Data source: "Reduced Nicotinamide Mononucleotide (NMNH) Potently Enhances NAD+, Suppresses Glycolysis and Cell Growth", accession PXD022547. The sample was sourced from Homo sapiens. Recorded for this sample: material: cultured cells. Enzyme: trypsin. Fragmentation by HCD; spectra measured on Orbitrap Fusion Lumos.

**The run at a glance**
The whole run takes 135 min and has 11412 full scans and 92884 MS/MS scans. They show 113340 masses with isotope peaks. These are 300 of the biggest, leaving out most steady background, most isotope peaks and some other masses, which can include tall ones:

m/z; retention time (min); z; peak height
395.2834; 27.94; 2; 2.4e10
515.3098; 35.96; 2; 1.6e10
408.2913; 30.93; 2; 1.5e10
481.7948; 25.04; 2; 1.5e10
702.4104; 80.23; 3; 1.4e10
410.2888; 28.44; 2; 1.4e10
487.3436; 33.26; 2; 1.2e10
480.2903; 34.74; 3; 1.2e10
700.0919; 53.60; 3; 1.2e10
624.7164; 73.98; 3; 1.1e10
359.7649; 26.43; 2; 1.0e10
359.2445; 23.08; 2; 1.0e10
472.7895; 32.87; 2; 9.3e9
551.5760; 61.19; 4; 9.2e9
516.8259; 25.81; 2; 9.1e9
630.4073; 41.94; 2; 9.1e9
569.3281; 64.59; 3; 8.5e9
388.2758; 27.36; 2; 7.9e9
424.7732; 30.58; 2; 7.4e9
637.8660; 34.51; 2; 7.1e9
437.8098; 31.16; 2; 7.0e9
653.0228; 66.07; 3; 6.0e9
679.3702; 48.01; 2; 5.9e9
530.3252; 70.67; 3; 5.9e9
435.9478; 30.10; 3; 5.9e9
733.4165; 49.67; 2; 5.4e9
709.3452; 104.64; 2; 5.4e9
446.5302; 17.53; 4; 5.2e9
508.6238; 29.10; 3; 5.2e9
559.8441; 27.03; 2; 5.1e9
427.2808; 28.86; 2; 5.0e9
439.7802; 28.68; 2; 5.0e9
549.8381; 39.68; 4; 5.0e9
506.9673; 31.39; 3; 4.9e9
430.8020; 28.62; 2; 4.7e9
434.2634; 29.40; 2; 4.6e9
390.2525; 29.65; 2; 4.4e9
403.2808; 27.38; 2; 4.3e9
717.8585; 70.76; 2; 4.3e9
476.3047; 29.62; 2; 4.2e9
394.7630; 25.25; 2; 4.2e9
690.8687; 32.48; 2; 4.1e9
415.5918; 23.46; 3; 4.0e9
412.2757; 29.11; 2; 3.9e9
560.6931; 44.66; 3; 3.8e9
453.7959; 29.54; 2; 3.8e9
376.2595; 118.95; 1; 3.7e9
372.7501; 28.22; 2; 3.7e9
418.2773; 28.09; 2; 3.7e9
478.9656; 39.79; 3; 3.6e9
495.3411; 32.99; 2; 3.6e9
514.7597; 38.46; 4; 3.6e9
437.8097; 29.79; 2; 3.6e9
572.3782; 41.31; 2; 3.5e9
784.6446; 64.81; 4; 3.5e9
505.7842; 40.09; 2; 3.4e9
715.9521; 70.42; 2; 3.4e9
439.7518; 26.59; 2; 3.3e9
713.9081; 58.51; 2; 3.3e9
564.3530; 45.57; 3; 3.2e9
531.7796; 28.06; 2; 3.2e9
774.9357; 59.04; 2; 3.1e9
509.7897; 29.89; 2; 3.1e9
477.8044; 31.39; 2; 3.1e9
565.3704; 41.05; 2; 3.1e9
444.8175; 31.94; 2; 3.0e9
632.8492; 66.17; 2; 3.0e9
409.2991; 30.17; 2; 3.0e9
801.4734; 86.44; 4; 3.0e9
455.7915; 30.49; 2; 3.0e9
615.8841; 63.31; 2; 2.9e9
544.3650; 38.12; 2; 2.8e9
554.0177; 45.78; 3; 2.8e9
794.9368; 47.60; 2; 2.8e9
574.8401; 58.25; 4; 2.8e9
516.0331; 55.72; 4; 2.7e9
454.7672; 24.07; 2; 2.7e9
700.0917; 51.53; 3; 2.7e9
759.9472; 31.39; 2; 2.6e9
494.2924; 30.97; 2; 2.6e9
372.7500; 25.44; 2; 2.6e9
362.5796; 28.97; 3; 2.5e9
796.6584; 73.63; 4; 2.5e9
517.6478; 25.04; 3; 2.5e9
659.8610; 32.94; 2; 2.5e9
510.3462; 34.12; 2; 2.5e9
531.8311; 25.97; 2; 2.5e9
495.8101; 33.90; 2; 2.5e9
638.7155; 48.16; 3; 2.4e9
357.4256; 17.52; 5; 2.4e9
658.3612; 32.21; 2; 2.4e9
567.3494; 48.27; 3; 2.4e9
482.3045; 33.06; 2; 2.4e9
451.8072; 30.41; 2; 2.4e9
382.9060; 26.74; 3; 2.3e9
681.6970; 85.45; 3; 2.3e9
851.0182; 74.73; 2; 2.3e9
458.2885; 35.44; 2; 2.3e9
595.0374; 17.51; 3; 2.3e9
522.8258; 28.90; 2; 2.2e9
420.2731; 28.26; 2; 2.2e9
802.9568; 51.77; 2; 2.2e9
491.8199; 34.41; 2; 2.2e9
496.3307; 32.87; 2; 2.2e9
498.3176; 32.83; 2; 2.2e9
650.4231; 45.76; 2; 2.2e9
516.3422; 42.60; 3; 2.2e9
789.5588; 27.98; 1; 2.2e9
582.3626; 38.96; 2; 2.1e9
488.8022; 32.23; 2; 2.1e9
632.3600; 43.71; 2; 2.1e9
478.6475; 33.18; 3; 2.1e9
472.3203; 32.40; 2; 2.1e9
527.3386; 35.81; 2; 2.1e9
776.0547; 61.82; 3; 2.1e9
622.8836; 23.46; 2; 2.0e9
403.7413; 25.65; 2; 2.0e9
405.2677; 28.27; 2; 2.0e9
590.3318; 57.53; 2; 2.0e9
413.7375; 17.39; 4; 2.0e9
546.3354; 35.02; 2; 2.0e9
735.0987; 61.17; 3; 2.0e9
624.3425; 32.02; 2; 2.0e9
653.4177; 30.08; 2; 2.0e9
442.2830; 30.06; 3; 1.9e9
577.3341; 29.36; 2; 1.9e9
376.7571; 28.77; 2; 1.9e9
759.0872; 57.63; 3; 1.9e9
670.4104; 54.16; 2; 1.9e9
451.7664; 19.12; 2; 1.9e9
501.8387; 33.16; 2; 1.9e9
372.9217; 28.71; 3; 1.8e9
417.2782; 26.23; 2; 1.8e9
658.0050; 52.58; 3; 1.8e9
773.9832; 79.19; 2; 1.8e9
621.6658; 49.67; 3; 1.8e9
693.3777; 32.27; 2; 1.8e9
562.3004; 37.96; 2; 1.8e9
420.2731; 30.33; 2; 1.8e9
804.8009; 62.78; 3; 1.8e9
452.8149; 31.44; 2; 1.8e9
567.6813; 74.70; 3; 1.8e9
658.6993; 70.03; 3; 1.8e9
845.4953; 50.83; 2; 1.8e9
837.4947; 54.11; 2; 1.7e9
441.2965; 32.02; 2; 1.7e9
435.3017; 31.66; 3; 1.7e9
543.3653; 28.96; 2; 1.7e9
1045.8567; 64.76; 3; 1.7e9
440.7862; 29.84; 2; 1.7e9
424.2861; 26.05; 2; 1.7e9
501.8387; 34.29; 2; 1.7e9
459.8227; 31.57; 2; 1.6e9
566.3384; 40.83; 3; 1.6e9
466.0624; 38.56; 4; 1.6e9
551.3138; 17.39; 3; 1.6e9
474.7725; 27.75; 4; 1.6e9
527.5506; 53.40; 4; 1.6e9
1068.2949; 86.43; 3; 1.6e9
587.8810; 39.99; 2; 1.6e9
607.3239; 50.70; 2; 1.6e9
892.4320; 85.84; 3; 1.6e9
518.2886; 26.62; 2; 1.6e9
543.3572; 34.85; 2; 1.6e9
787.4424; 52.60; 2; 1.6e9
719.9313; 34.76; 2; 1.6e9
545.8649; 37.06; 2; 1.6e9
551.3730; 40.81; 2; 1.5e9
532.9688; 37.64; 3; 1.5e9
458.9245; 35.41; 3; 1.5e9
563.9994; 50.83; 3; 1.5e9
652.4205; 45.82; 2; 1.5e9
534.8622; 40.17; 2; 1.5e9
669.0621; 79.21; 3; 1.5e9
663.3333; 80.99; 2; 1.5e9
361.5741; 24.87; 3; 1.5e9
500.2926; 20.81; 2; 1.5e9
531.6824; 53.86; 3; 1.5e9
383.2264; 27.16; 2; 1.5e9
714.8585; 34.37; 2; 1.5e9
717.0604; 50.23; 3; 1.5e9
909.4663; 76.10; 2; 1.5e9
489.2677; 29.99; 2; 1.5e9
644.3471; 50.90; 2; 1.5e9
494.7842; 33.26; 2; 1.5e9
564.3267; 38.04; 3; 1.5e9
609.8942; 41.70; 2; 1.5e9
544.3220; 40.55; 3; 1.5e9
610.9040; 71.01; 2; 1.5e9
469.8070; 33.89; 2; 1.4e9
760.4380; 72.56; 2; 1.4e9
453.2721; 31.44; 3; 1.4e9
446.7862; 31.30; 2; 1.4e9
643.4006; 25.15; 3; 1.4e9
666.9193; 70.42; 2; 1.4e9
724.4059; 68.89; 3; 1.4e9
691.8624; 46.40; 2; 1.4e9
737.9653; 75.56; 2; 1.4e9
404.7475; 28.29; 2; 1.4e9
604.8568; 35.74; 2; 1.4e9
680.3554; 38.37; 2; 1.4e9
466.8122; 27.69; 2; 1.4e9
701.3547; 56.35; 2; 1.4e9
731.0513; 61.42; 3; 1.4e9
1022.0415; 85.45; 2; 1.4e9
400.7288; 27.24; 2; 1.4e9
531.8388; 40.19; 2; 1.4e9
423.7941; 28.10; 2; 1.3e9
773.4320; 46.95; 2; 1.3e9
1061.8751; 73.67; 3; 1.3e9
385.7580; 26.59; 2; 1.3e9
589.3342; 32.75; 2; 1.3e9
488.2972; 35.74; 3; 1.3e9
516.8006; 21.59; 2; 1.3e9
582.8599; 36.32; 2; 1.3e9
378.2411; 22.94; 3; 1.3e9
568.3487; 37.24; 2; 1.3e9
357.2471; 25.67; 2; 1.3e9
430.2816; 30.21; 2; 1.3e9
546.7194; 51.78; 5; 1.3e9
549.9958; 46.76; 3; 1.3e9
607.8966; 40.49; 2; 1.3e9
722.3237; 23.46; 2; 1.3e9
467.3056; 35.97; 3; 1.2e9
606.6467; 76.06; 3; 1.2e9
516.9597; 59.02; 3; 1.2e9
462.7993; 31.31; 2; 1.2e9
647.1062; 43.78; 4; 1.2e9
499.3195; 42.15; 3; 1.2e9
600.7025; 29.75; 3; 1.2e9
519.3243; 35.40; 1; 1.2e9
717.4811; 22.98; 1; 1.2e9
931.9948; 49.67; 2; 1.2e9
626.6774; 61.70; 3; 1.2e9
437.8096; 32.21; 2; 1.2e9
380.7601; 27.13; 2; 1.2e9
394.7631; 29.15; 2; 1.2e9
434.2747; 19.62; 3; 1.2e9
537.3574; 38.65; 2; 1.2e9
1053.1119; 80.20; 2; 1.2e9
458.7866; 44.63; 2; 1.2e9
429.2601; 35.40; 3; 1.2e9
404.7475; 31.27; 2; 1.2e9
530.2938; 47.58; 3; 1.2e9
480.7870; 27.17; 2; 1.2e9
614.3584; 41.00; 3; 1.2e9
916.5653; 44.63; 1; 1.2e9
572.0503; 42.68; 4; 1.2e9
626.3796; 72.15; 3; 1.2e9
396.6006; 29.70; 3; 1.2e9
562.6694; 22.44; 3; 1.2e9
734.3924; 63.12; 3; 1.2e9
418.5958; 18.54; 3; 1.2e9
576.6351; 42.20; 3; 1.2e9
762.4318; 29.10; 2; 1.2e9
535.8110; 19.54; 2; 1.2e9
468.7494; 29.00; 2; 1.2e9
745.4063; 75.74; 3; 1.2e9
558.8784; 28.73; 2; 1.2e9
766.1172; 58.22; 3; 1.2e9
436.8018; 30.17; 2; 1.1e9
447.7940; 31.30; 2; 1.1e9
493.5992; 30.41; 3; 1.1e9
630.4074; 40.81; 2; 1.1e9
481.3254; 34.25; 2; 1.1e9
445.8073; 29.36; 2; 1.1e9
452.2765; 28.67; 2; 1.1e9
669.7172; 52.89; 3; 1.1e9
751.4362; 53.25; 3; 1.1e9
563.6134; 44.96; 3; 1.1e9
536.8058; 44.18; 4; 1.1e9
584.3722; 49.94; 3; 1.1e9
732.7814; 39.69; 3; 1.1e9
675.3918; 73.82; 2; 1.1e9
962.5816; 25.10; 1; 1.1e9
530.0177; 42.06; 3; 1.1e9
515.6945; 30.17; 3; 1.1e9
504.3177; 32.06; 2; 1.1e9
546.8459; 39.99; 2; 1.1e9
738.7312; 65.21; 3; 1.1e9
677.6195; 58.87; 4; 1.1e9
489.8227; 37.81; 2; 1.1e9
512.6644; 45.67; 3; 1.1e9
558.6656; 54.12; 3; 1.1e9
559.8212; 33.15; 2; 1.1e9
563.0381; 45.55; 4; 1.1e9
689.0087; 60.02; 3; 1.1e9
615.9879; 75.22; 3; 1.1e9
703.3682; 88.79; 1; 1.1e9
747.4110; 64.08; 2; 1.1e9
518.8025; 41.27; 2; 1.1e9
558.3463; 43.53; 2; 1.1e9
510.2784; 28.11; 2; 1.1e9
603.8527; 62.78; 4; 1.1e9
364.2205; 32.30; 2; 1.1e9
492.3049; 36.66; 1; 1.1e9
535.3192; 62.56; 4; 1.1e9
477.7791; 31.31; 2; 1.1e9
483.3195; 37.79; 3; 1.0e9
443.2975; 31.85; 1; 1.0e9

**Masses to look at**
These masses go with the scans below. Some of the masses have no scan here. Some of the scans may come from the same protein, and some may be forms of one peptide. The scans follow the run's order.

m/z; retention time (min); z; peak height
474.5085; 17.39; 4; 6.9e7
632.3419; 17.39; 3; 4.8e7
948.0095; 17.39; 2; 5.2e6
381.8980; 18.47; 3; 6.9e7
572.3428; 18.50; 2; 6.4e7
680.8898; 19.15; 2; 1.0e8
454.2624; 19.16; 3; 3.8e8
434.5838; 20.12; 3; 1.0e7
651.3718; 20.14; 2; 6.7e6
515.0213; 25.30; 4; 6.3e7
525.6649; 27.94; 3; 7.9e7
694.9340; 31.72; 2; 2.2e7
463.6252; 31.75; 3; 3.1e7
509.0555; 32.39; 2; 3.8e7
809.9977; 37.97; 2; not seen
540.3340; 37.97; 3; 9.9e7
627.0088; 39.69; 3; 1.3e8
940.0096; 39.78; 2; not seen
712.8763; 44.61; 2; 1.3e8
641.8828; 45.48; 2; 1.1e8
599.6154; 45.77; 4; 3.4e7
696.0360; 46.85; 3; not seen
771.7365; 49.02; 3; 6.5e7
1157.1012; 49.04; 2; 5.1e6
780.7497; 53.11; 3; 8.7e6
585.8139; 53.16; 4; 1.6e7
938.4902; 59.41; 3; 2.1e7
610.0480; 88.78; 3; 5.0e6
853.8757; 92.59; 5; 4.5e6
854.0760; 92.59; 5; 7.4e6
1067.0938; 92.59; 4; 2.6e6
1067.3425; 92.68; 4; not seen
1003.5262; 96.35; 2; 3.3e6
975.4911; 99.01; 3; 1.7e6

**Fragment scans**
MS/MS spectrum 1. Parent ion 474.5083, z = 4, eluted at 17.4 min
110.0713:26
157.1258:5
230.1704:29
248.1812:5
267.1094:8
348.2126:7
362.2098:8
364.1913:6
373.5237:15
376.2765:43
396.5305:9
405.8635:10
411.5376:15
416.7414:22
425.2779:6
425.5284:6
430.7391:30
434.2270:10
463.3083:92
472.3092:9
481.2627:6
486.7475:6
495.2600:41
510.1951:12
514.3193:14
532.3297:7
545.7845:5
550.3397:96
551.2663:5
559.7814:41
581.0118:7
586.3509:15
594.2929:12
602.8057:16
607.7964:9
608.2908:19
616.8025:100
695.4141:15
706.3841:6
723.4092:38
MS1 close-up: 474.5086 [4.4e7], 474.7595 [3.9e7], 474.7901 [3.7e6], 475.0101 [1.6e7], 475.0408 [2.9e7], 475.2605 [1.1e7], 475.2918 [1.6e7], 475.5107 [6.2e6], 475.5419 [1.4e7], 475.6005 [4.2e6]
Peak assignments:
110.07  imm(H)
230.17  intact tag
267.11  HE internal
362.21  b4^2+
373.52  b7^3+
376.28  y1
411.54  b8^3+
430.74  b5^2+
463.31  y2
472.31  b2
486.75  b6-NH3^2+
495.26  b6^2+
510.20  HEEN internal
532.33  y3-H2O
550.34  y3
551.27  b7-NH3^2+
559.78  b7^2+
586.35  b3
607.80  b8-H2O^2+
608.29  b8-NH3^2+
616.80  b8^2+
695.41  a4
706.38  b4-NH3
723.41  b4
Leading candidate: [+229.1629]-KNNHHEENISSK[+229.1629], probability 70%; alternatively K[+229.1629]NNHHEENISSK[+229.1629], probability 30%
Too few site-determining ions to place the modification firmly.

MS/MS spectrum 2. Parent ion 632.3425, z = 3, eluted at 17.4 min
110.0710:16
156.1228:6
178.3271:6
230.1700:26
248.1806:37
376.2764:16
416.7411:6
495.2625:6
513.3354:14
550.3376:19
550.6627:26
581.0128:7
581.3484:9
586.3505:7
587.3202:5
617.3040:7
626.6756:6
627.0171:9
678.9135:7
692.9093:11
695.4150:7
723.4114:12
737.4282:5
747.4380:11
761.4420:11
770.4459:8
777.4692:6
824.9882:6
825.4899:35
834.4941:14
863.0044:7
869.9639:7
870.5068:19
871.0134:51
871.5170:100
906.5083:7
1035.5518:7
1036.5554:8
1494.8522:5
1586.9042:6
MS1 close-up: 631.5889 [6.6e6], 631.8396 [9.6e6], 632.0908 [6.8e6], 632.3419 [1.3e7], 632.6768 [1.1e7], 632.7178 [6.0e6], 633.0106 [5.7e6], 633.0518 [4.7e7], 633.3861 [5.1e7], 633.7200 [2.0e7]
Peak assignments:
110.07  imm(H)
230.17  intact tag
376.28  y1
495.26  b6^2+
550.34  y3
586.35  b3
626.68  precursor-NH3^3+
695.42  a4
723.41  b4
777.47  y5
906.51  y6
1035.55  y7
1036.56  y7 M+1
Leading candidate: K[+229.1629]NNHHEENISSK[+229.1629], probability 85%; alternatively [+229.1629]-KNNHHEENISSK[+229.1629], probability 15%
Too few site-determining ions to place the modification firmly.

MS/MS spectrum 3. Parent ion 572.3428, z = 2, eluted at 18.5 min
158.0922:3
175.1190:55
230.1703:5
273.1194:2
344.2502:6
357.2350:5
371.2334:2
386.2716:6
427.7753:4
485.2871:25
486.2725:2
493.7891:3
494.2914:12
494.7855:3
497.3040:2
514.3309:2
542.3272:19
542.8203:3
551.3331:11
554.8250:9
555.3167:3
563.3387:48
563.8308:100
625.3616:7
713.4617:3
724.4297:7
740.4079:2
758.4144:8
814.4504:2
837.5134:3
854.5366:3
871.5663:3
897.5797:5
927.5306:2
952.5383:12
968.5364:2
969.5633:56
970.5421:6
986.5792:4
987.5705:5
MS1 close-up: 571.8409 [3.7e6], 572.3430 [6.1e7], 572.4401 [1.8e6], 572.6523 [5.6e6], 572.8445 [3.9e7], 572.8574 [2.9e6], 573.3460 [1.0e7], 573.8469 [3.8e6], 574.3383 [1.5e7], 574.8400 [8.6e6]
Peak assignments:
158.09  y1-NH3
175.12  y1
230.17  intact tag
273.12  y2-NH3
371.23  b4^2+
386.27  b1
427.78  b5^2+
485.29  b6^2+
497.30  b2-NH3
514.33  b2
563.34  precursor-H2O^2+
563.83  precursor-NH3^2+
625.36  b3-NH3
724.43  b4-NH3
740.41  y6-H2O
758.41  y6
837.51  b5-NH3
854.54  b5
952.54  b6-NH3
969.56  b6
Leading candidate: [+229.1629]-RQQVLDR, probability 99%

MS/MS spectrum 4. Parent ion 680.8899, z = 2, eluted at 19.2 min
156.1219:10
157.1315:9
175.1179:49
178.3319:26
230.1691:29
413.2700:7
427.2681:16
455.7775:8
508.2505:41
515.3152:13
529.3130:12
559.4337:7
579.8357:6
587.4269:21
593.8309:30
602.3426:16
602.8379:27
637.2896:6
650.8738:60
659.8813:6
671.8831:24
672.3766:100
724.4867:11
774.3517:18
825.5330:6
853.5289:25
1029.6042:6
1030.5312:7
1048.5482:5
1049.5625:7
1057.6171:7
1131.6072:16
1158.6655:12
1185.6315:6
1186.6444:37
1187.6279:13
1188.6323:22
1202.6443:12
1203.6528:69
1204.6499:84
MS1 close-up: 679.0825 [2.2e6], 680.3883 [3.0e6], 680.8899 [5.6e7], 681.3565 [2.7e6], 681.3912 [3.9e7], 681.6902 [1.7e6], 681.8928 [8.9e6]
Peak assignments:
175.12  y1
230.17  intact tag
455.78  b4^2+
508.25  y4
529.31  b5^2+
559.43  a1
587.43  b1
593.83  b6^2+
637.29  y5
671.88  precursor-H2O^2+
672.38  precursor-NH3^2+
724.49  b2
774.35  y6
825.53  a3
853.53  b3
1057.62  b5
Leading candidate: [+229.1629]-K[+229.1629]HEGFER, probability 99%

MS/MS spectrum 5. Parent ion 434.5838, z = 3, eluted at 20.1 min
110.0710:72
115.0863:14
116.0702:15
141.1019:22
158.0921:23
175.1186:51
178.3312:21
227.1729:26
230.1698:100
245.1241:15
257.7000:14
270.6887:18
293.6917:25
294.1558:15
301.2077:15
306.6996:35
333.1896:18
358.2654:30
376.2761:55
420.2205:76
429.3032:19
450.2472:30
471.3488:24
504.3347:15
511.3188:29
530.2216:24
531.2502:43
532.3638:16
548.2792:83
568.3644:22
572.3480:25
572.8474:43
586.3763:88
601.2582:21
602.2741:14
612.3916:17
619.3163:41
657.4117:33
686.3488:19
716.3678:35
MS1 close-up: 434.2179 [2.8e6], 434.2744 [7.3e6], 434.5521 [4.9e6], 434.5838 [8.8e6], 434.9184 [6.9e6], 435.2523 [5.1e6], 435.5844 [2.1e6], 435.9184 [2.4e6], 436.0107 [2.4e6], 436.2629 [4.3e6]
Peak assignments:
158.09  y1-NH3
175.12  y1
227.17  b2-H2O^2+
230.17  intact tag
245.12  y2-NH3
293.69  b3^2+
333.19  y3
358.27  b1
420.22  y4
471.35  b2
531.25  y5-NH3
548.28  y5
568.36  b3-H2O
586.38  b3
619.32  y6
716.37  y7
Leading candidate: [+229.1629]-KLDPAQSASR, probability 85%; alternatively K[+229.1629]LDPAQSASR, probability 15%
Too few site-determining ions to place the modification firmly.

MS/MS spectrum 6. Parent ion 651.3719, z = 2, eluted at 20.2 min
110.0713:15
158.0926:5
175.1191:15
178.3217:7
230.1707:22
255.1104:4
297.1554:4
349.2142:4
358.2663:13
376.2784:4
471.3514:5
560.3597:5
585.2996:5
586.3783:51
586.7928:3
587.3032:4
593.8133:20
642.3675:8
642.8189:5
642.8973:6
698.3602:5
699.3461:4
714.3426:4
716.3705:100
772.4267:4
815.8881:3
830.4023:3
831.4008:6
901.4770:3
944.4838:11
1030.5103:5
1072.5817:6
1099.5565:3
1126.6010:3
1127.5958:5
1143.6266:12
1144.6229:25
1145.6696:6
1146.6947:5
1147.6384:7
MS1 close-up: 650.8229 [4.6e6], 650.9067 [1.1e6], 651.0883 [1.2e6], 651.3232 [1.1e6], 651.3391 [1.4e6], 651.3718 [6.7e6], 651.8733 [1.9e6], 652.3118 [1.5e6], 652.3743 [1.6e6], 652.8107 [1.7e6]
The same neutral mass as scan 5, in a different charge state and at about the same time. A modification may sit on another residue here, which would move the fragments between the two sites. The peaks in common include that scan's b2, b3, y1 and y7.
Peak assignments:
158.09  y1-NH3
175.12  y1
230.17  intact tag
297.16  PAQ internal
471.35  b2
586.38  b3
642.37  precursor-H2O^2+
698.36  y7-H2O
699.35  y7-NH3
716.37  y7
831.40  y8
944.48  y9
Leading candidate: K[+229.1629]LDPAQSASR, probability 55%; alternatively [+229.1629]-KLDPAQSASR, probability 25%
Too few site-determining ions to place the modification firmly.

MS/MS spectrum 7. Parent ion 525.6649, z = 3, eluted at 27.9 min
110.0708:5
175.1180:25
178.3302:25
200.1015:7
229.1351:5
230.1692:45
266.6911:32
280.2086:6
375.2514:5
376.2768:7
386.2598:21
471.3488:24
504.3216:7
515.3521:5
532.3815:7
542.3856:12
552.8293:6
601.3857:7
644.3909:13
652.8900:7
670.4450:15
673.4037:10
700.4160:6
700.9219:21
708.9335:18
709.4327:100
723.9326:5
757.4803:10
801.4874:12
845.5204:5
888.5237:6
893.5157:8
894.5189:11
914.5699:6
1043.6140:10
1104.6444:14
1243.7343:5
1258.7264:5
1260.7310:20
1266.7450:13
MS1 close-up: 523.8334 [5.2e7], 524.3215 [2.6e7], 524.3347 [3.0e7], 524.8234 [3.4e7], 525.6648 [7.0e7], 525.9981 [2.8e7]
Peak assignments:
175.12  y1
230.17  intact tag
266.69  y2^2+
471.35  b2
515.35  y2-NH3
532.38  y2
542.39  b3
552.83  y7^2+
644.39  y3-NH3
670.45  b4
757.48  y4-NH3
801.49  b5
888.52  y5-NH3
914.57  b6
1043.61  b7
1104.64  y7
Leading candidate: LK[+229.1629]AQMIEK[+229.1629]R, probability 99%

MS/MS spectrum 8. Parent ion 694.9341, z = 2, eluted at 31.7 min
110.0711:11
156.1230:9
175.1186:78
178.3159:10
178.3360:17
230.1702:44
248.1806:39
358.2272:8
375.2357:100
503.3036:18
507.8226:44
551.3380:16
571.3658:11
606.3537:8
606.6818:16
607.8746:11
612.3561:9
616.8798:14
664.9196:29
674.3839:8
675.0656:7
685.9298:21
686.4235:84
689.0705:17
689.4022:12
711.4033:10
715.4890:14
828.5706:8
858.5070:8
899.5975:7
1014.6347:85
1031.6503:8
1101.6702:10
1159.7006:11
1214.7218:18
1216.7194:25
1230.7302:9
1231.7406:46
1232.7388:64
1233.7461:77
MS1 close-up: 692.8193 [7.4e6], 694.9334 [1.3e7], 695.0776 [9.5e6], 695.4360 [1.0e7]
Peak assignments:
175.12  y1
230.17  intact tag
358.23  b1
375.24  y3
507.82  b5^2+
551.34  b6^2+
607.87  b7^2+
674.38  y6
685.93  precursor-H2O^2+
686.42  precursor-NH3^2+
715.49  b2
828.57  b3
899.60  b4
1014.63  b5
1031.65  y7
1101.67  b6
Leading candidate: [+229.1629]-QK[+229.1629]LADSLR, probability 99%

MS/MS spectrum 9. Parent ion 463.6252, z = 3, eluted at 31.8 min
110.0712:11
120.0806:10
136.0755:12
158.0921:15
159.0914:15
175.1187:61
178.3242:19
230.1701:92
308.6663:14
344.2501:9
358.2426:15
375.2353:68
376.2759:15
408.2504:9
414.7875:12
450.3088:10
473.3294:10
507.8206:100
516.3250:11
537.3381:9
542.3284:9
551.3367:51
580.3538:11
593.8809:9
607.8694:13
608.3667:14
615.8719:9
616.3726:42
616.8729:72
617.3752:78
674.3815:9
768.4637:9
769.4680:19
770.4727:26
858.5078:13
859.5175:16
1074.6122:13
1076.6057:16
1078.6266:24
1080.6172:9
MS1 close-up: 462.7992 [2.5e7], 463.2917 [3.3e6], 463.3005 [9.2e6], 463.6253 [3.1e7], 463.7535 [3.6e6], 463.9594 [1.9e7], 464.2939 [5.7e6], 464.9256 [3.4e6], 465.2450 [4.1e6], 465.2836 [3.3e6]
Same neutral mass as scan 8, at another charge and at about the same time. Recurring here: scan 8's b5^2+, b6^2+, b7^2+, y1, y3 and y6.
Peak assignments:
158.09  y1-NH3
175.12  y1
230.17  intact tag
358.24  b2^2+
375.24  y3
414.79  b3^2+
450.31  b4^2+
507.82  b5^2+
516.33  y7^2+
542.33  b6-H2O^2+
551.34  b6^2+
607.87  b7^2+
608.37  b7^2+ M+1
674.38  y6
Leading candidate: [+229.1629]-QK[+229.1629]LADSLR, probability 99%

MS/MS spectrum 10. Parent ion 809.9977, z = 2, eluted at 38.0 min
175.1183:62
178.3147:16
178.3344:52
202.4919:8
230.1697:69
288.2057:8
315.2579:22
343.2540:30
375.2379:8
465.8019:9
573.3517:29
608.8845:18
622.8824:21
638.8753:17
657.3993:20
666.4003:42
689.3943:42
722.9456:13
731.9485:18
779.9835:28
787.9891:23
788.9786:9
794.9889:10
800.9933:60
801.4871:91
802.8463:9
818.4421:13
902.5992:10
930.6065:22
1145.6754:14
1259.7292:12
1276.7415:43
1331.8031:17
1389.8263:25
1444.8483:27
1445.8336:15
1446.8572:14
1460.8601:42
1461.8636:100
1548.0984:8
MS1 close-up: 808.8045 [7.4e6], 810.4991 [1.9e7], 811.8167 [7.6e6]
Peak assignments:
175.12  y1
230.17  intact tag
288.21  y2
315.26  a1
343.25  b1
375.24  y3
573.35  b7^2+
622.88  b8^2+
638.88  y10^2+
657.40  b9-H2O^2+
666.40  b9^2+
689.39  y7
722.95  b10^2+
800.99  precursor-H2O^2+
801.49  precursor-NH3^2+
818.44  y8
930.61  b4
1145.68  b7
1259.73  y10-NH3
1276.74  y10
1331.80  b9
Leading candidate: [+229.1629]-ITK[+229.1629]EAGSVSLR, probability 99%

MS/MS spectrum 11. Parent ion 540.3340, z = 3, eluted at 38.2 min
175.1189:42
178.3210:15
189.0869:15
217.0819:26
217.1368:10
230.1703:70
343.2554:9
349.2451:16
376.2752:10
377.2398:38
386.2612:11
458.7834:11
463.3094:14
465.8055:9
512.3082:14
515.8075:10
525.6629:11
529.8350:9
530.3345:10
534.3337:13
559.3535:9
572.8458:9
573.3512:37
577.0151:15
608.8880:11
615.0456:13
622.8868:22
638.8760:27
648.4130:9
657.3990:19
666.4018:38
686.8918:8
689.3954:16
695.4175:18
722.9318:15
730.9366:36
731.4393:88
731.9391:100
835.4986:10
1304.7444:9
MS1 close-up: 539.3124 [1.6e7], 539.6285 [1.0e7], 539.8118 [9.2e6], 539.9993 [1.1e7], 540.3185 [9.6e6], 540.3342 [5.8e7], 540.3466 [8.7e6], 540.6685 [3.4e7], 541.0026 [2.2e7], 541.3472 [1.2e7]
The same neutral mass as scan 10, in a different charge state and at about the same time. Recurring here: scan 10's b1, b7^2+, b8^2+, b9^2+, y1, y7 and y10^2+.
Peak assignments:
175.12  y1
230.17  intact tag
343.26  b1
465.81  b4^2+
529.84  b6^2+
530.33  b6^2+ M+1
534.33  precursor-H2O^3+
573.35  b7^2+
622.89  b8^2+
638.88  y10^2+
657.40  b9-H2O^2+
666.40  b9^2+
689.40  y7
Leading candidate: [+229.1629]-ITK[+229.1629]EAGSVSLR, probability 99%

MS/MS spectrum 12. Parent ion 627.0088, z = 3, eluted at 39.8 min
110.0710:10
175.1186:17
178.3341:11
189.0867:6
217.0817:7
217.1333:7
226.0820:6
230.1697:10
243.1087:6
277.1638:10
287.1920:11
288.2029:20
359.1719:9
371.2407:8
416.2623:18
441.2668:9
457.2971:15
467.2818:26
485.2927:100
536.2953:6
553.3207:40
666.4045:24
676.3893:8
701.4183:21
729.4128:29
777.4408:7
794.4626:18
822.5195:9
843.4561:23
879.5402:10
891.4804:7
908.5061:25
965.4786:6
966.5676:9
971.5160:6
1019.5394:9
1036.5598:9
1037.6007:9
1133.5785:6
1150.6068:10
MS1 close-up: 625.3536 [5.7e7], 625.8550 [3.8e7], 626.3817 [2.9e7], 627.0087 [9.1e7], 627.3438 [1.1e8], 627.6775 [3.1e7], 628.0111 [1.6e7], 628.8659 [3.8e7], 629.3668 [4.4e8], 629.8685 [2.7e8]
Peak assignments:
110.07  imm(H)
175.12  y1
230.17  intact tag
243.11  NQ internal
277.16  y4^2+
287.19  b1
288.20  y2
359.17  PFN internal
416.26  y3
457.30  a3
467.28  b3-H2O
485.29  b3
536.30  y4-NH3
553.32  y4
666.40  y5
701.42  a5
729.41  b5
777.44  y6-NH3
794.46  y6
843.46  b6
891.48  y7-NH3
908.51  y7
971.52  b7
1019.54  y8-NH3
1036.56  y8
1133.58  y9-NH3
1150.61  y9
Leading candidate: [+229.1629]-GPTPFNQNQLHQLR, probability 99%

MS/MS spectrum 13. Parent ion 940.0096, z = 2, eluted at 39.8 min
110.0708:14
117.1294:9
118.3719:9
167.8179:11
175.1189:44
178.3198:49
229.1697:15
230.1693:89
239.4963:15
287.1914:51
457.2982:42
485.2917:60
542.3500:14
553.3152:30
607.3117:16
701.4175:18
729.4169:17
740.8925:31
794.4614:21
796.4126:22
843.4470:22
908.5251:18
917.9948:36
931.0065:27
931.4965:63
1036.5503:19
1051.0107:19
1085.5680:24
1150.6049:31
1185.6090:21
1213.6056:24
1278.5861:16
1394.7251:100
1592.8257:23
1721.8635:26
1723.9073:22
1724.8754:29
Same neutral mass as scan 12, in a different charge state and at about the same time. Shared peaks include that scan's b3, b5, b6, y1, y4, y6, y8 and y9.
Peak assignments:
110.07  imm(H)
175.12  y1
230.17  intact tag
287.19  b1
457.30  a3
485.29  b3
553.32  y4
701.42  a5
729.42  b5
794.46  y6
796.41  b12^2+
843.45  b6
931.01  precursor-H2O^2+
931.50  precursor-NH3^2+
1036.55  y8
1085.57  b8
1150.60  y9
1213.61  b9
1394.73  y11
1592.83  y13
Leading candidate: [+229.1629]-GPTPFNQNQLHQLR, probability 99%

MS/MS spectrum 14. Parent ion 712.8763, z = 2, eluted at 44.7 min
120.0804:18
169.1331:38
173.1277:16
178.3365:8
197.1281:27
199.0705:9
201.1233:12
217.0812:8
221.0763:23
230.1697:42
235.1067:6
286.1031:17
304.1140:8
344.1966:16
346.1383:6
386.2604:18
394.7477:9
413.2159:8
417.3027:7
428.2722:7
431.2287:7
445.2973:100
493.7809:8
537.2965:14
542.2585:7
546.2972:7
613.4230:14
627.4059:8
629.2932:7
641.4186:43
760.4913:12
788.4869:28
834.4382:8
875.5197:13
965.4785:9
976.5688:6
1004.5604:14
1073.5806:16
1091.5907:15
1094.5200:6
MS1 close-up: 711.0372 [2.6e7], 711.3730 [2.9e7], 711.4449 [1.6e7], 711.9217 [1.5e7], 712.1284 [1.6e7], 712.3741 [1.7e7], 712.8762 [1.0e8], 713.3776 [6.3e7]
Peak assignments:
120.08  imm(F)
169.13  PV-CO internal
173.13  SL-CO internal
197.13  PV internal
199.07  SE-H2O internal
201.12  SL internal
217.08  SE internal
221.08  y2
230.17  intact tag
235.11  FS internal
286.10  SES-H2O internal
304.11  SES internal
344.20  PVF internal
394.75  b5^2+
417.30  a2
428.27  b2-NH3
431.23  PVFS internal
445.30  b2
493.78  b7-H2O^2+
537.30  b8-H2O^2+
546.30  b8^2+
613.42  a4
641.42  b4
760.49  a5
788.49  b5
875.52  b6
976.57  a7
1004.56  b7
1073.58  b8-H2O
1091.59  b8
Leading candidate: SK[+229.1629]PVFSESLSD, probability 99%

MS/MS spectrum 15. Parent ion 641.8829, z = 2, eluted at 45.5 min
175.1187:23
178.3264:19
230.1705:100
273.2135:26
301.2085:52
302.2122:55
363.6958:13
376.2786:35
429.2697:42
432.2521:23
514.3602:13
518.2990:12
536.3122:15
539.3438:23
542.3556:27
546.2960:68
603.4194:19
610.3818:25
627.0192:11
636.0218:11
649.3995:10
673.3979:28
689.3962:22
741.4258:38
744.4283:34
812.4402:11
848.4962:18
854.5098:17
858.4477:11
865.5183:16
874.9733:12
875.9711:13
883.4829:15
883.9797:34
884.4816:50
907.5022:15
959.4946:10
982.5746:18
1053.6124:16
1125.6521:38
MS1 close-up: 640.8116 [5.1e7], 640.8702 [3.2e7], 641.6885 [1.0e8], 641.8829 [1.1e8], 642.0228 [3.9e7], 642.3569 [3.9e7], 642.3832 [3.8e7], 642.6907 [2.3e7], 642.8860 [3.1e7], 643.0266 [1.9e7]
Peak assignments:
230.17  intact tag
273.21  a1
301.21  b1
376.28  y1
429.27  b2
514.36  a3
539.34  y2
542.36  b3
610.38  y3
673.40  b4
741.43  y4
744.43  b5
854.51  y5
907.50  b6
982.57  y6
Leading candidate: [+229.1629]-AQIMAYK[+229.1629], probability 99%

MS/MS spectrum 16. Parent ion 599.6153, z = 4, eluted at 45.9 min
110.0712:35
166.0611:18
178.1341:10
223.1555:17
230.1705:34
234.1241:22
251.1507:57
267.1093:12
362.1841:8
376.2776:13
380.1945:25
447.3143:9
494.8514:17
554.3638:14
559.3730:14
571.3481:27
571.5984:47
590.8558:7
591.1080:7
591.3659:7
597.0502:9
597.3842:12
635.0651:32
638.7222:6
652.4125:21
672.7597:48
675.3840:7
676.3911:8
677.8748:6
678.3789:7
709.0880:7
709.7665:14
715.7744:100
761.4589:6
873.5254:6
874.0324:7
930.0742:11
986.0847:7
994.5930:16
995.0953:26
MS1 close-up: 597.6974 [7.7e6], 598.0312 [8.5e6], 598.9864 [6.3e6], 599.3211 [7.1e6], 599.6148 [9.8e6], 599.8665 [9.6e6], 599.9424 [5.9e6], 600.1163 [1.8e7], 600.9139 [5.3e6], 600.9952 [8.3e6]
Peak assignments:
110.07  imm(H)
223.16  a2
230.17  intact tag
251.15  b2
267.11  HE internal
362.18  b3-H2O
376.28  y1
380.19  b3
447.31  y2
494.85  y5^2+
554.36  y8^3+
559.37  y6^2+
571.35  y13^4+
571.60  y13^4+ M+1
597.05  y9^3+
597.38  y9^3+ M+1
635.07  y10^3+
652.41  y7^2+
672.76  y11^3+
715.77  y12^3+
761.46  y13^3+
Leading candidate: LHELNQK[+229.1629]WEALK[+229.1629]AK[+229.1629], probability 99%

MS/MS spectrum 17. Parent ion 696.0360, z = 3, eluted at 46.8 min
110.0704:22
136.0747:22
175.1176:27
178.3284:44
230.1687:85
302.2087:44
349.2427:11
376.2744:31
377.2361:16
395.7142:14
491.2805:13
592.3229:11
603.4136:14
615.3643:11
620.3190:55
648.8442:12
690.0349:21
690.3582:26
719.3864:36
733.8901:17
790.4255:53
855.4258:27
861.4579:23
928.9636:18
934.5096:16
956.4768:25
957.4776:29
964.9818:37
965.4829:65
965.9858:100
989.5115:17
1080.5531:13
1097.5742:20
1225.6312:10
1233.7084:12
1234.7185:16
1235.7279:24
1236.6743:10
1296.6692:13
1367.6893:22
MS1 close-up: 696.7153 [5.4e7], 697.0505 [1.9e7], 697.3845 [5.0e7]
Peak assignments:
136.07  imm(Y)
175.12  y1
230.17  intact tag
302.21  y3^2+
349.24  a1
377.24  b1
491.28  b2
592.32  a3
603.41  y3
620.32  b3
648.84  y9^2+
690.03  precursor-H2O^3+
690.36  precursor-NH3^3+
719.39  b4
733.89  y11^2+
790.43  b5
855.43  y13^2+
861.46  b6
934.51  y6
956.48  b13^2+
989.51  b7
1080.55  y7-NH3
1097.57  y7
1225.63  y8
1296.67  y9
1367.69  y10
Leading candidate: [+229.1629]-FNEVAAQYSEDK[+229.1629]AR, probability 99%

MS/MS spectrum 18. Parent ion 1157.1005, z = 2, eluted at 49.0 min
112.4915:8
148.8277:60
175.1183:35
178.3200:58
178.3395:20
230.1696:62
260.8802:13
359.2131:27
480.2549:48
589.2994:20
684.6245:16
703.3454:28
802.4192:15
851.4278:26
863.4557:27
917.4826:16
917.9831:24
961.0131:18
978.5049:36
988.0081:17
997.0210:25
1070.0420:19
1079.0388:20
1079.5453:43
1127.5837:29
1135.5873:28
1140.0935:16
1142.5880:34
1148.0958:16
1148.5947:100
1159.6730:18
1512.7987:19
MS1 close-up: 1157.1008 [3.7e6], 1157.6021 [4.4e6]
Peak assignments:
175.12  y1
230.17  intact tag
359.21  b1
480.25  y4
589.30  b3
703.35  b4
802.42  b5
851.43  y7
917.48  b12^2+
917.98  b12^2+ M+1
988.01  b14-NH3^2+
1070.04  b15^2+
1148.10  precursor-H2O^2+
1148.59  precursor-NH3^2+
1159.67  b6
Leading candidate: [+229.1629]-ETENVK[+229.1629]SSEEIESAFR, probability 99%

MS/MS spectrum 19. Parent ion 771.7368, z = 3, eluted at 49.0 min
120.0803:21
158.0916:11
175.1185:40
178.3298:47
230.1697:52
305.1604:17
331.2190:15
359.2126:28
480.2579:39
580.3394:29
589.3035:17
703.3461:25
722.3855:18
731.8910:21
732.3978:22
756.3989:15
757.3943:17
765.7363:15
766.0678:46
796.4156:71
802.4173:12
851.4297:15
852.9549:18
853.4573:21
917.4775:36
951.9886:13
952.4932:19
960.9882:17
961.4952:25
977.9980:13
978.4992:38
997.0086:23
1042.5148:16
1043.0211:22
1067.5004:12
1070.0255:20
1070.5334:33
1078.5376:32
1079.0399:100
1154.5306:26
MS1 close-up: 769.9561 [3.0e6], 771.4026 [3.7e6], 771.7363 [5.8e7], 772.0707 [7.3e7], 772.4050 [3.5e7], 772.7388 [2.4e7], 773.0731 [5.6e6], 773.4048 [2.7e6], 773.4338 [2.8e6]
Same neutral mass as scan 18, at another charge and at about the same time. The peaks in common include scan 18's b1, b3, b4, b5, b12^2+, y1, y4 and y7.
Peak assignments:
120.08  imm(F)
158.09  y1-NH3
175.12  y1
230.17  intact tag
305.16  y2-NH3
331.22  a1
359.21  b1
480.26  y4
580.34  b6^2+
589.30  b3
703.35  b4
722.39  y6
731.89  b9^2+
732.40  b9^2+ M+1
756.40  y11^2+
765.74  precursor-H2O^3+
766.07  precursor-NH3^3+
796.42  b10^2+
802.42  b5
851.43  y7
852.95  b11^2+
853.46  b11^2+ M+1
917.48  b12^2+
951.99  b13-H2O^2+
952.49  b13-H2O^2+ M+1
960.99  b13^2+
961.50  b13^2+ M+1
978.00  y15^2+
1067.50  y9
1154.53  y10
Leading candidate: [+229.1629]-ETENVK[+229.1629]SSEEIESAFR, probability 99%

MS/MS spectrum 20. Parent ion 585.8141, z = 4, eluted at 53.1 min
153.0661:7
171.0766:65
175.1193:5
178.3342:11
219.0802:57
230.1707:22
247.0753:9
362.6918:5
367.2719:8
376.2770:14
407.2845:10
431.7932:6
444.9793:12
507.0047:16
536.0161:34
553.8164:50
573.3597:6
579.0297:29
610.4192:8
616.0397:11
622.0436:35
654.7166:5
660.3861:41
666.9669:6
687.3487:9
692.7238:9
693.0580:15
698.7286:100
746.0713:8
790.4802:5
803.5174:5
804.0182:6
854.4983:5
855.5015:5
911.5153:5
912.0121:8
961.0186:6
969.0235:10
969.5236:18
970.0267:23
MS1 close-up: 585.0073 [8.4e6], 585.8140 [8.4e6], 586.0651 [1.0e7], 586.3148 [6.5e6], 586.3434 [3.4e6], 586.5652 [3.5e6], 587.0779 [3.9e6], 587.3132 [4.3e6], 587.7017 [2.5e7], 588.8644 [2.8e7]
Peak assignments:
219.08  a2
230.17  intact tag
247.08  b2
367.27  y2^2+
376.28  y1
407.28  y4^3+
431.79  y3^2+
444.98  y5^3+
507.00  y6^3+
536.02  y7^3+
579.03  y8^3+
610.42  y4^2+
622.04  y9^3+
660.39  y10^3+
666.97  y5^2+
698.73  y11^3+
803.52  y7^2+
804.02  y7^2+ M+1
Leading candidate: DMDDEESWIK[+229.1629]EK[+229.1629]K[+229.1629], probability 99%

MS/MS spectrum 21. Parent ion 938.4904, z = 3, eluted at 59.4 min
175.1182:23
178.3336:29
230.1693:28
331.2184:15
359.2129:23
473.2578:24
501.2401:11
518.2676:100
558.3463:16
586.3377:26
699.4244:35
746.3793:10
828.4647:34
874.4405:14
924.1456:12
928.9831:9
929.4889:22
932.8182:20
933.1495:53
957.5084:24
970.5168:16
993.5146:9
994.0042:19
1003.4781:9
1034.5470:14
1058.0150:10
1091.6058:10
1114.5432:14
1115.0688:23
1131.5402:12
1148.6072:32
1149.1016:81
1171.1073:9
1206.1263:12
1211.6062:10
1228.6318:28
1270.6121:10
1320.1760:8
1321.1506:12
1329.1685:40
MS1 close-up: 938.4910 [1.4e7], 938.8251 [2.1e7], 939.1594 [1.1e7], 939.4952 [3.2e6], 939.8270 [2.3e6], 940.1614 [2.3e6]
Peak assignments:
175.12  y1
230.17  intact tag
331.22  a1
359.21  b1
473.26  b2
501.24  y4-NH3
518.27  y4
558.35  a3
586.34  b3
699.42  b4
746.38  y6
828.46  b5
874.44  y7
928.98  y16^2+
932.82  precursor-NH3^3+
933.15  precursor-NH3^3+ M+1
957.51  b6
970.52  b15^2+
1003.48  y8
1034.55  b16^2+
1058.02  y18^2+
1131.54  y9
1148.61  b18^2+
1149.10  b18^2+ M+1
1171.11  y20^2+
1211.61  b9-H2O
1270.61  y10-NH3
1320.18  b21^2+
Leading candidate: [+229.1629]-ENLLEEQGSIALRQEQIDNQTR, probability 99%

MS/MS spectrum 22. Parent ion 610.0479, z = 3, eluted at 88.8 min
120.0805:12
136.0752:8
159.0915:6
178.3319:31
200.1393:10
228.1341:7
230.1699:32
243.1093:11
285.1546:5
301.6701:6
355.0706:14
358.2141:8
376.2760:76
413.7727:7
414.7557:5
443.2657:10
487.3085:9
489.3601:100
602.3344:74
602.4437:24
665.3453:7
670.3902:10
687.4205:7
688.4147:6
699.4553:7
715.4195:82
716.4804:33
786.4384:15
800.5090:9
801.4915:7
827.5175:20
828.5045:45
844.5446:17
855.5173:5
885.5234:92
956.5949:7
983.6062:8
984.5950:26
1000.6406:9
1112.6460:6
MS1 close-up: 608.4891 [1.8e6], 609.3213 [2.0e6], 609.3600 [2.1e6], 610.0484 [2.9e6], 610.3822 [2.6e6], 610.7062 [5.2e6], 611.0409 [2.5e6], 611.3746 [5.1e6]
Peak assignments:
200.14  VQ-CO internal
228.13  VQ internal
230.17  intact tag
243.11  QN internal
285.15  GVQ internal
301.67  b3^2+
358.21  b4^2+
376.28  y1
414.76  b5^2+
443.27  b6^2+
487.31  b2
489.36  y2
602.33  b3
602.44  y3
670.39  b10^2+
687.42  a4
699.46  y4-NH3
715.42  b4
716.48  y4
800.51  a5
827.52  y5-NH3
828.50  b5
844.54  y5
885.52  b6
956.59  a7
983.61  y7-NH3
984.60  b7
1000.64  y7
1112.65  b8
Leading candidate: [+229.1629]-GK[+72.0211]DLIGVQNLLK[+229.1629], probability 75%

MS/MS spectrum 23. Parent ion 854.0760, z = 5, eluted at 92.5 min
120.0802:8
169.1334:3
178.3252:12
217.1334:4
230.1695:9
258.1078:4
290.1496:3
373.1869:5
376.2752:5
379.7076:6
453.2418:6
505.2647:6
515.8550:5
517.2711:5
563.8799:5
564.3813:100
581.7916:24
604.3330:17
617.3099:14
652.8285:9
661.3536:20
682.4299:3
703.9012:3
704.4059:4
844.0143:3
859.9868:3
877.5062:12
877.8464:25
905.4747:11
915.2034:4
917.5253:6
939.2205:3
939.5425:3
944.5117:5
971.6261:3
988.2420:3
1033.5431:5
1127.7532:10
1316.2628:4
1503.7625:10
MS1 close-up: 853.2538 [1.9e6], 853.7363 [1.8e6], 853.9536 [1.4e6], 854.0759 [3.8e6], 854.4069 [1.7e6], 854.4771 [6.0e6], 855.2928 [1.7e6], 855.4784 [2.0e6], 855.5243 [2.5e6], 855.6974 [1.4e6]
Peak assignments:
120.08  imm(F)
230.17  intact tag
258.11  QE internal
290.15  AAF internal
373.19  PFQ internal
376.28  y1
505.26  b3
515.86  y5^2+
564.38  y6^2+
604.33  b4
661.35  b5
844.01  y11^2+
877.51  y18^3+
877.85  y18^3+ M+1
905.47  b7
915.20  y19^3+
1033.54  b8
1127.75  y6
Leading candidate: [+229.1629]-GSMVGPFQEAAFALPVSGMDK[+229.1629]PVFTDPPVK[+229.1629]TK[+229.1629] via the M+1 peak, probability 90%

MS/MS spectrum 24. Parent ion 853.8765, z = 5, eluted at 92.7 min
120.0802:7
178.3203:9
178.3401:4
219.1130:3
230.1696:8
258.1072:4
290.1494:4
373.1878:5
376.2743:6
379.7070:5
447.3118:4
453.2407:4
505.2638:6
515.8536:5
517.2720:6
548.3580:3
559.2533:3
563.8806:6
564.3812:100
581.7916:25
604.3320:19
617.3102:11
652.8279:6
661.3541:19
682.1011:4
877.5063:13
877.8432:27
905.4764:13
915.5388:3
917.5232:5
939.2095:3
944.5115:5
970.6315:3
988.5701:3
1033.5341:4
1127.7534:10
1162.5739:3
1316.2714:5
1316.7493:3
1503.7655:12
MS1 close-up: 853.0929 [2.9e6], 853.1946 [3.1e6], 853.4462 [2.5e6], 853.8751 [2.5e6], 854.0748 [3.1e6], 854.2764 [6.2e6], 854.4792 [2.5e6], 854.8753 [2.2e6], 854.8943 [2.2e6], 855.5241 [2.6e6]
Peak assignments:
120.08  imm(F)
219.11  AF internal
230.17  intact tag
258.11  QE internal
290.15  AAF internal
373.19  PFQ internal
376.27  y1
505.26  b3
515.85  y5^2+
564.38  y6^2+
604.33  b4
661.35  b5
682.10  y12^3+
877.51  y18^3+
877.84  y18^3+ M+1
905.48  b7
1033.53  b8
1127.75  y6
1162.57  b9
1503.77  b25-NH3^2+
Leading candidate: [+229.1629]-GSMVGPFQEAAFALPVSGMDK[+229.1629]PVFTDPPVK[+229.1629]TK[+229.1629], probability 90%

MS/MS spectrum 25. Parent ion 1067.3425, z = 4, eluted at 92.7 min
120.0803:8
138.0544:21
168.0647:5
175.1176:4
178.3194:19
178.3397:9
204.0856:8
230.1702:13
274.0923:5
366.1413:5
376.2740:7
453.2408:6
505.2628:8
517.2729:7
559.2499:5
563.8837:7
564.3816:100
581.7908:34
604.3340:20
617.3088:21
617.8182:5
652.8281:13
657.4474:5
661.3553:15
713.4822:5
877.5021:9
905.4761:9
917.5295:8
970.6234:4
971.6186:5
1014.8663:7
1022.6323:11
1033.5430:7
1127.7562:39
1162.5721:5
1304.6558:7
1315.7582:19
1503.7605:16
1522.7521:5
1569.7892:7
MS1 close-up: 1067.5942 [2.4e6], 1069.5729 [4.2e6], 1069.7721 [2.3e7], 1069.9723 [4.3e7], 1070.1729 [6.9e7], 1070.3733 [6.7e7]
Peak assignments:
120.08  imm(F)
230.17  intact tag
376.27  y1
505.26  b3
564.38  y6^2+
604.33  b4
661.36  b5
877.50  y18^3+
905.48  b7
1022.63  y12^2+
1033.54  b8
1127.76  y6
1162.57  b9
1304.66  b11
1315.76  y18^2+
1503.76  b25-NH3^2+
1522.75  b13
1569.79  b26^2+
Leading candidate: [+229.1629]-GSMVGPFQEAAFALPVSGMDK[+229.1629]PVFTDPPVK[+229.1629]TK[+229.1629] via the M+1 peak, probability 90%

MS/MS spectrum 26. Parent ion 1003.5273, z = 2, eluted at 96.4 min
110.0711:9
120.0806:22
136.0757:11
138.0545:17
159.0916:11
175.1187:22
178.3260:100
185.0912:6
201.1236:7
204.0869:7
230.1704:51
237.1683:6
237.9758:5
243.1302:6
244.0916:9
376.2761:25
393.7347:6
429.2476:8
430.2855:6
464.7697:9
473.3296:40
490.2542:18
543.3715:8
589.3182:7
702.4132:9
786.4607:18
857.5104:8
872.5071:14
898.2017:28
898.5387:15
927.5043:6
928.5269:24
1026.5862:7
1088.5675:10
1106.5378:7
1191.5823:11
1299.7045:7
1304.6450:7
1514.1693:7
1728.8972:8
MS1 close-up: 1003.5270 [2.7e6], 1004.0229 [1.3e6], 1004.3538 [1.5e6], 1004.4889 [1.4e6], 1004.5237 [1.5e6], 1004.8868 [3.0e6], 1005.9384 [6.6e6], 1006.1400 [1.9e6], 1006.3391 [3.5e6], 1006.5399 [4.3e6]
Peak assignments:
159.09  imm(W)
175.12  y1
230.17  intact tag
490.25  b2
589.32  b3
702.41  b4
872.51  y7
1088.57  y9
1191.58  b9
1304.65  y11
Leading candidate: [+229.1629]-MEVLTDSEGWILIDR, probability 99%

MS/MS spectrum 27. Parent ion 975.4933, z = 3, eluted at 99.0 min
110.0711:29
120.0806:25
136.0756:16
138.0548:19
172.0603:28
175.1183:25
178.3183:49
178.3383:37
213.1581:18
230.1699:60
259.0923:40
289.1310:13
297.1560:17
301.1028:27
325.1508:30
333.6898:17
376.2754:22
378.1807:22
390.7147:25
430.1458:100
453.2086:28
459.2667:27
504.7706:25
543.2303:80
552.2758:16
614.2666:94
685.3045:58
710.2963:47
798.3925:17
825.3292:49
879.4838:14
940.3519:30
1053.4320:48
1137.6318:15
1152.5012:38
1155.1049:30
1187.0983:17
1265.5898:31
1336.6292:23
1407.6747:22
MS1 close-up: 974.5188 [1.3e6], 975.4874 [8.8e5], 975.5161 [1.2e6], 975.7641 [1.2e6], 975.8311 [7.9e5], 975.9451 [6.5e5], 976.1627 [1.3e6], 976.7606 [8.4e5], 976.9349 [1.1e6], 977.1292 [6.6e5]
Peak assignments: no assignments
Leading candidate: no reliable match

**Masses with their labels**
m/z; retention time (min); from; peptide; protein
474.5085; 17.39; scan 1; [+229.1629]-KNNHHEENISSK[+229.1629] (site uncertain); SPTAN1
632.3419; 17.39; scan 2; K[+229.1629]NNHHEENISSK[+229.1629] (site uncertain); SPTAN1
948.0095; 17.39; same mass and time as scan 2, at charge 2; K[+229.1629]NNHHEENISSK[+229.1629] (site uncertain); SPTAN1
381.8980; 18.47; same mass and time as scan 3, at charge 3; [+229.1629]-RQQVLDR; SPTAN1
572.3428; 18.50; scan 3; [+229.1629]-RQQVLDR; SPTAN1
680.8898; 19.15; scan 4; [+229.1629]-K[+229.1629]HEGFER; SPTAN1
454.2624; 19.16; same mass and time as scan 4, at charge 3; [+229.1629]-K[+229.1629]HEGFER; SPTAN1
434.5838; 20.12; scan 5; [+229.1629]-KLDPAQSASR (site uncertain); SPTAN1
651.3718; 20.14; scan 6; K[+229.1629]LDPAQSASR (site uncertain); SPTAN1
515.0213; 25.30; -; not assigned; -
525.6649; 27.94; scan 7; LK[+229.1629]AQMIEK[+229.1629]R; SPTAN1
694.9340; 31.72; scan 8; [+229.1629]-QK[+229.1629]LADSLR; SPTAN1
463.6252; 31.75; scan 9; [+229.1629]-QK[+229.1629]LADSLR; SPTAN1
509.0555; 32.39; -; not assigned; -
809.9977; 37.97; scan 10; [+229.1629]-ITK[+229.1629]EAGSVSLR; SPTAN1
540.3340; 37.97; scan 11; [+229.1629]-ITK[+229.1629]EAGSVSLR; SPTAN1
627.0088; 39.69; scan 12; [+229.1629]-GPTPFNQNQLHQLR; SMARCA4
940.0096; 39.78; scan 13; [+229.1629]-GPTPFNQNQLHQLR; SMARCA4
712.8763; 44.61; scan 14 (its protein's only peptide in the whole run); SK[+229.1629]PVFSESLSD; TIMM8A (rests on one peptide)
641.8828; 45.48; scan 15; [+229.1629]-AQIMAYK[+229.1629]; SMARCA4
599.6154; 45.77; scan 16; LHELNQK[+229.1629]WEALK[+229.1629]AK[+229.1629]; SPTAN1
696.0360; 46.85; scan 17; [+229.1629]-FNEVAAQYSEDK[+229.1629]AR; PIN4
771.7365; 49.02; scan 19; [+229.1629]-ETENVK[+229.1629]SSEEIESAFR; SPTAN1
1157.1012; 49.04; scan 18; [+229.1629]-ETENVK[+229.1629]SSEEIESAFR; SPTAN1
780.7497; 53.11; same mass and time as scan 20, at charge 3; DMDDEESWIK[+229.1629]EK[+229.1629]K[+229.1629]; SPTAN1
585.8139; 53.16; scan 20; DMDDEESWIK[+229.1629]EK[+229.1629]K[+229.1629]; SPTAN1
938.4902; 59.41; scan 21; [+229.1629]-ENLLEEQGSIALRQEQIDNQTR; SPTAN1
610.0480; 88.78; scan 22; [+229.1629]-GK[+72.0211]DLIGVQNLLK[+229.1629] (uncertain); SPTAN1, if the peptide is right
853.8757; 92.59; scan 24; [+229.1629]-GSMVGPFQEAAFALPVSGMDK[+229.1629]PVFTDPPVK[+229.1629]TK[+229.1629]; PIN4
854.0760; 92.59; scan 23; [+229.1629]-GSMVGPFQEAAFALPVSGMDK[+229.1629]PVFTDPPVK[+229.1629]TK[+229.1629] via the M+1 peak; PIN4
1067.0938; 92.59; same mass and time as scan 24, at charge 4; [+229.1629]-GSMVGPFQEAAFALPVSGMDK[+229.1629]PVFTDPPVK[+229.1629]TK[+229.1629]; PIN4
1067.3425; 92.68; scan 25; [+229.1629]-GSMVGPFQEAAFALPVSGMDK[+229.1629]PVFTDPPVK[+229.1629]TK[+229.1629] via the M+1 peak; PIN4
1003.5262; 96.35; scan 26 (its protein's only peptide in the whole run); [+229.1629]-MEVLTDSEGWILIDR; KCTD10 (rests on one peptide)
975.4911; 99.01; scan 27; not assigned; -

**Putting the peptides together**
- Scans 1, 2, 3, 4, 5, 6, 7, 8, 9, 10, 11, 16, 18, 19, 20 and 21: 11 peptides of Spectrin alpha chain, non-erythrocytic 1 (SPTAN1, Q13813). These scans cover residues 19-25, 778-785, 865-878, 1023-1065, 1274-1280, 1536-1544, 1772-1784, 1939-1950 and 2399-2414 of its 2472 residues. Scan 22 may belong here too.
- Scans 12, 13 and 15: 2 peptides of SWI/SNF-related matrix-associated actin-dependent regulator of chromatin subfamily A member 4 (SMARCA4, P51532). These scans cover residues 168-188 of its 1647 residues.
- Scans 17, 23, 24 and 25: 2 peptides of Peptidyl-prolyl cis-trans isomerase NIMA-interacting 4 (PIN4, Q9Y237). These scans cover residues 64-77 and 88-119 of its 131 residues.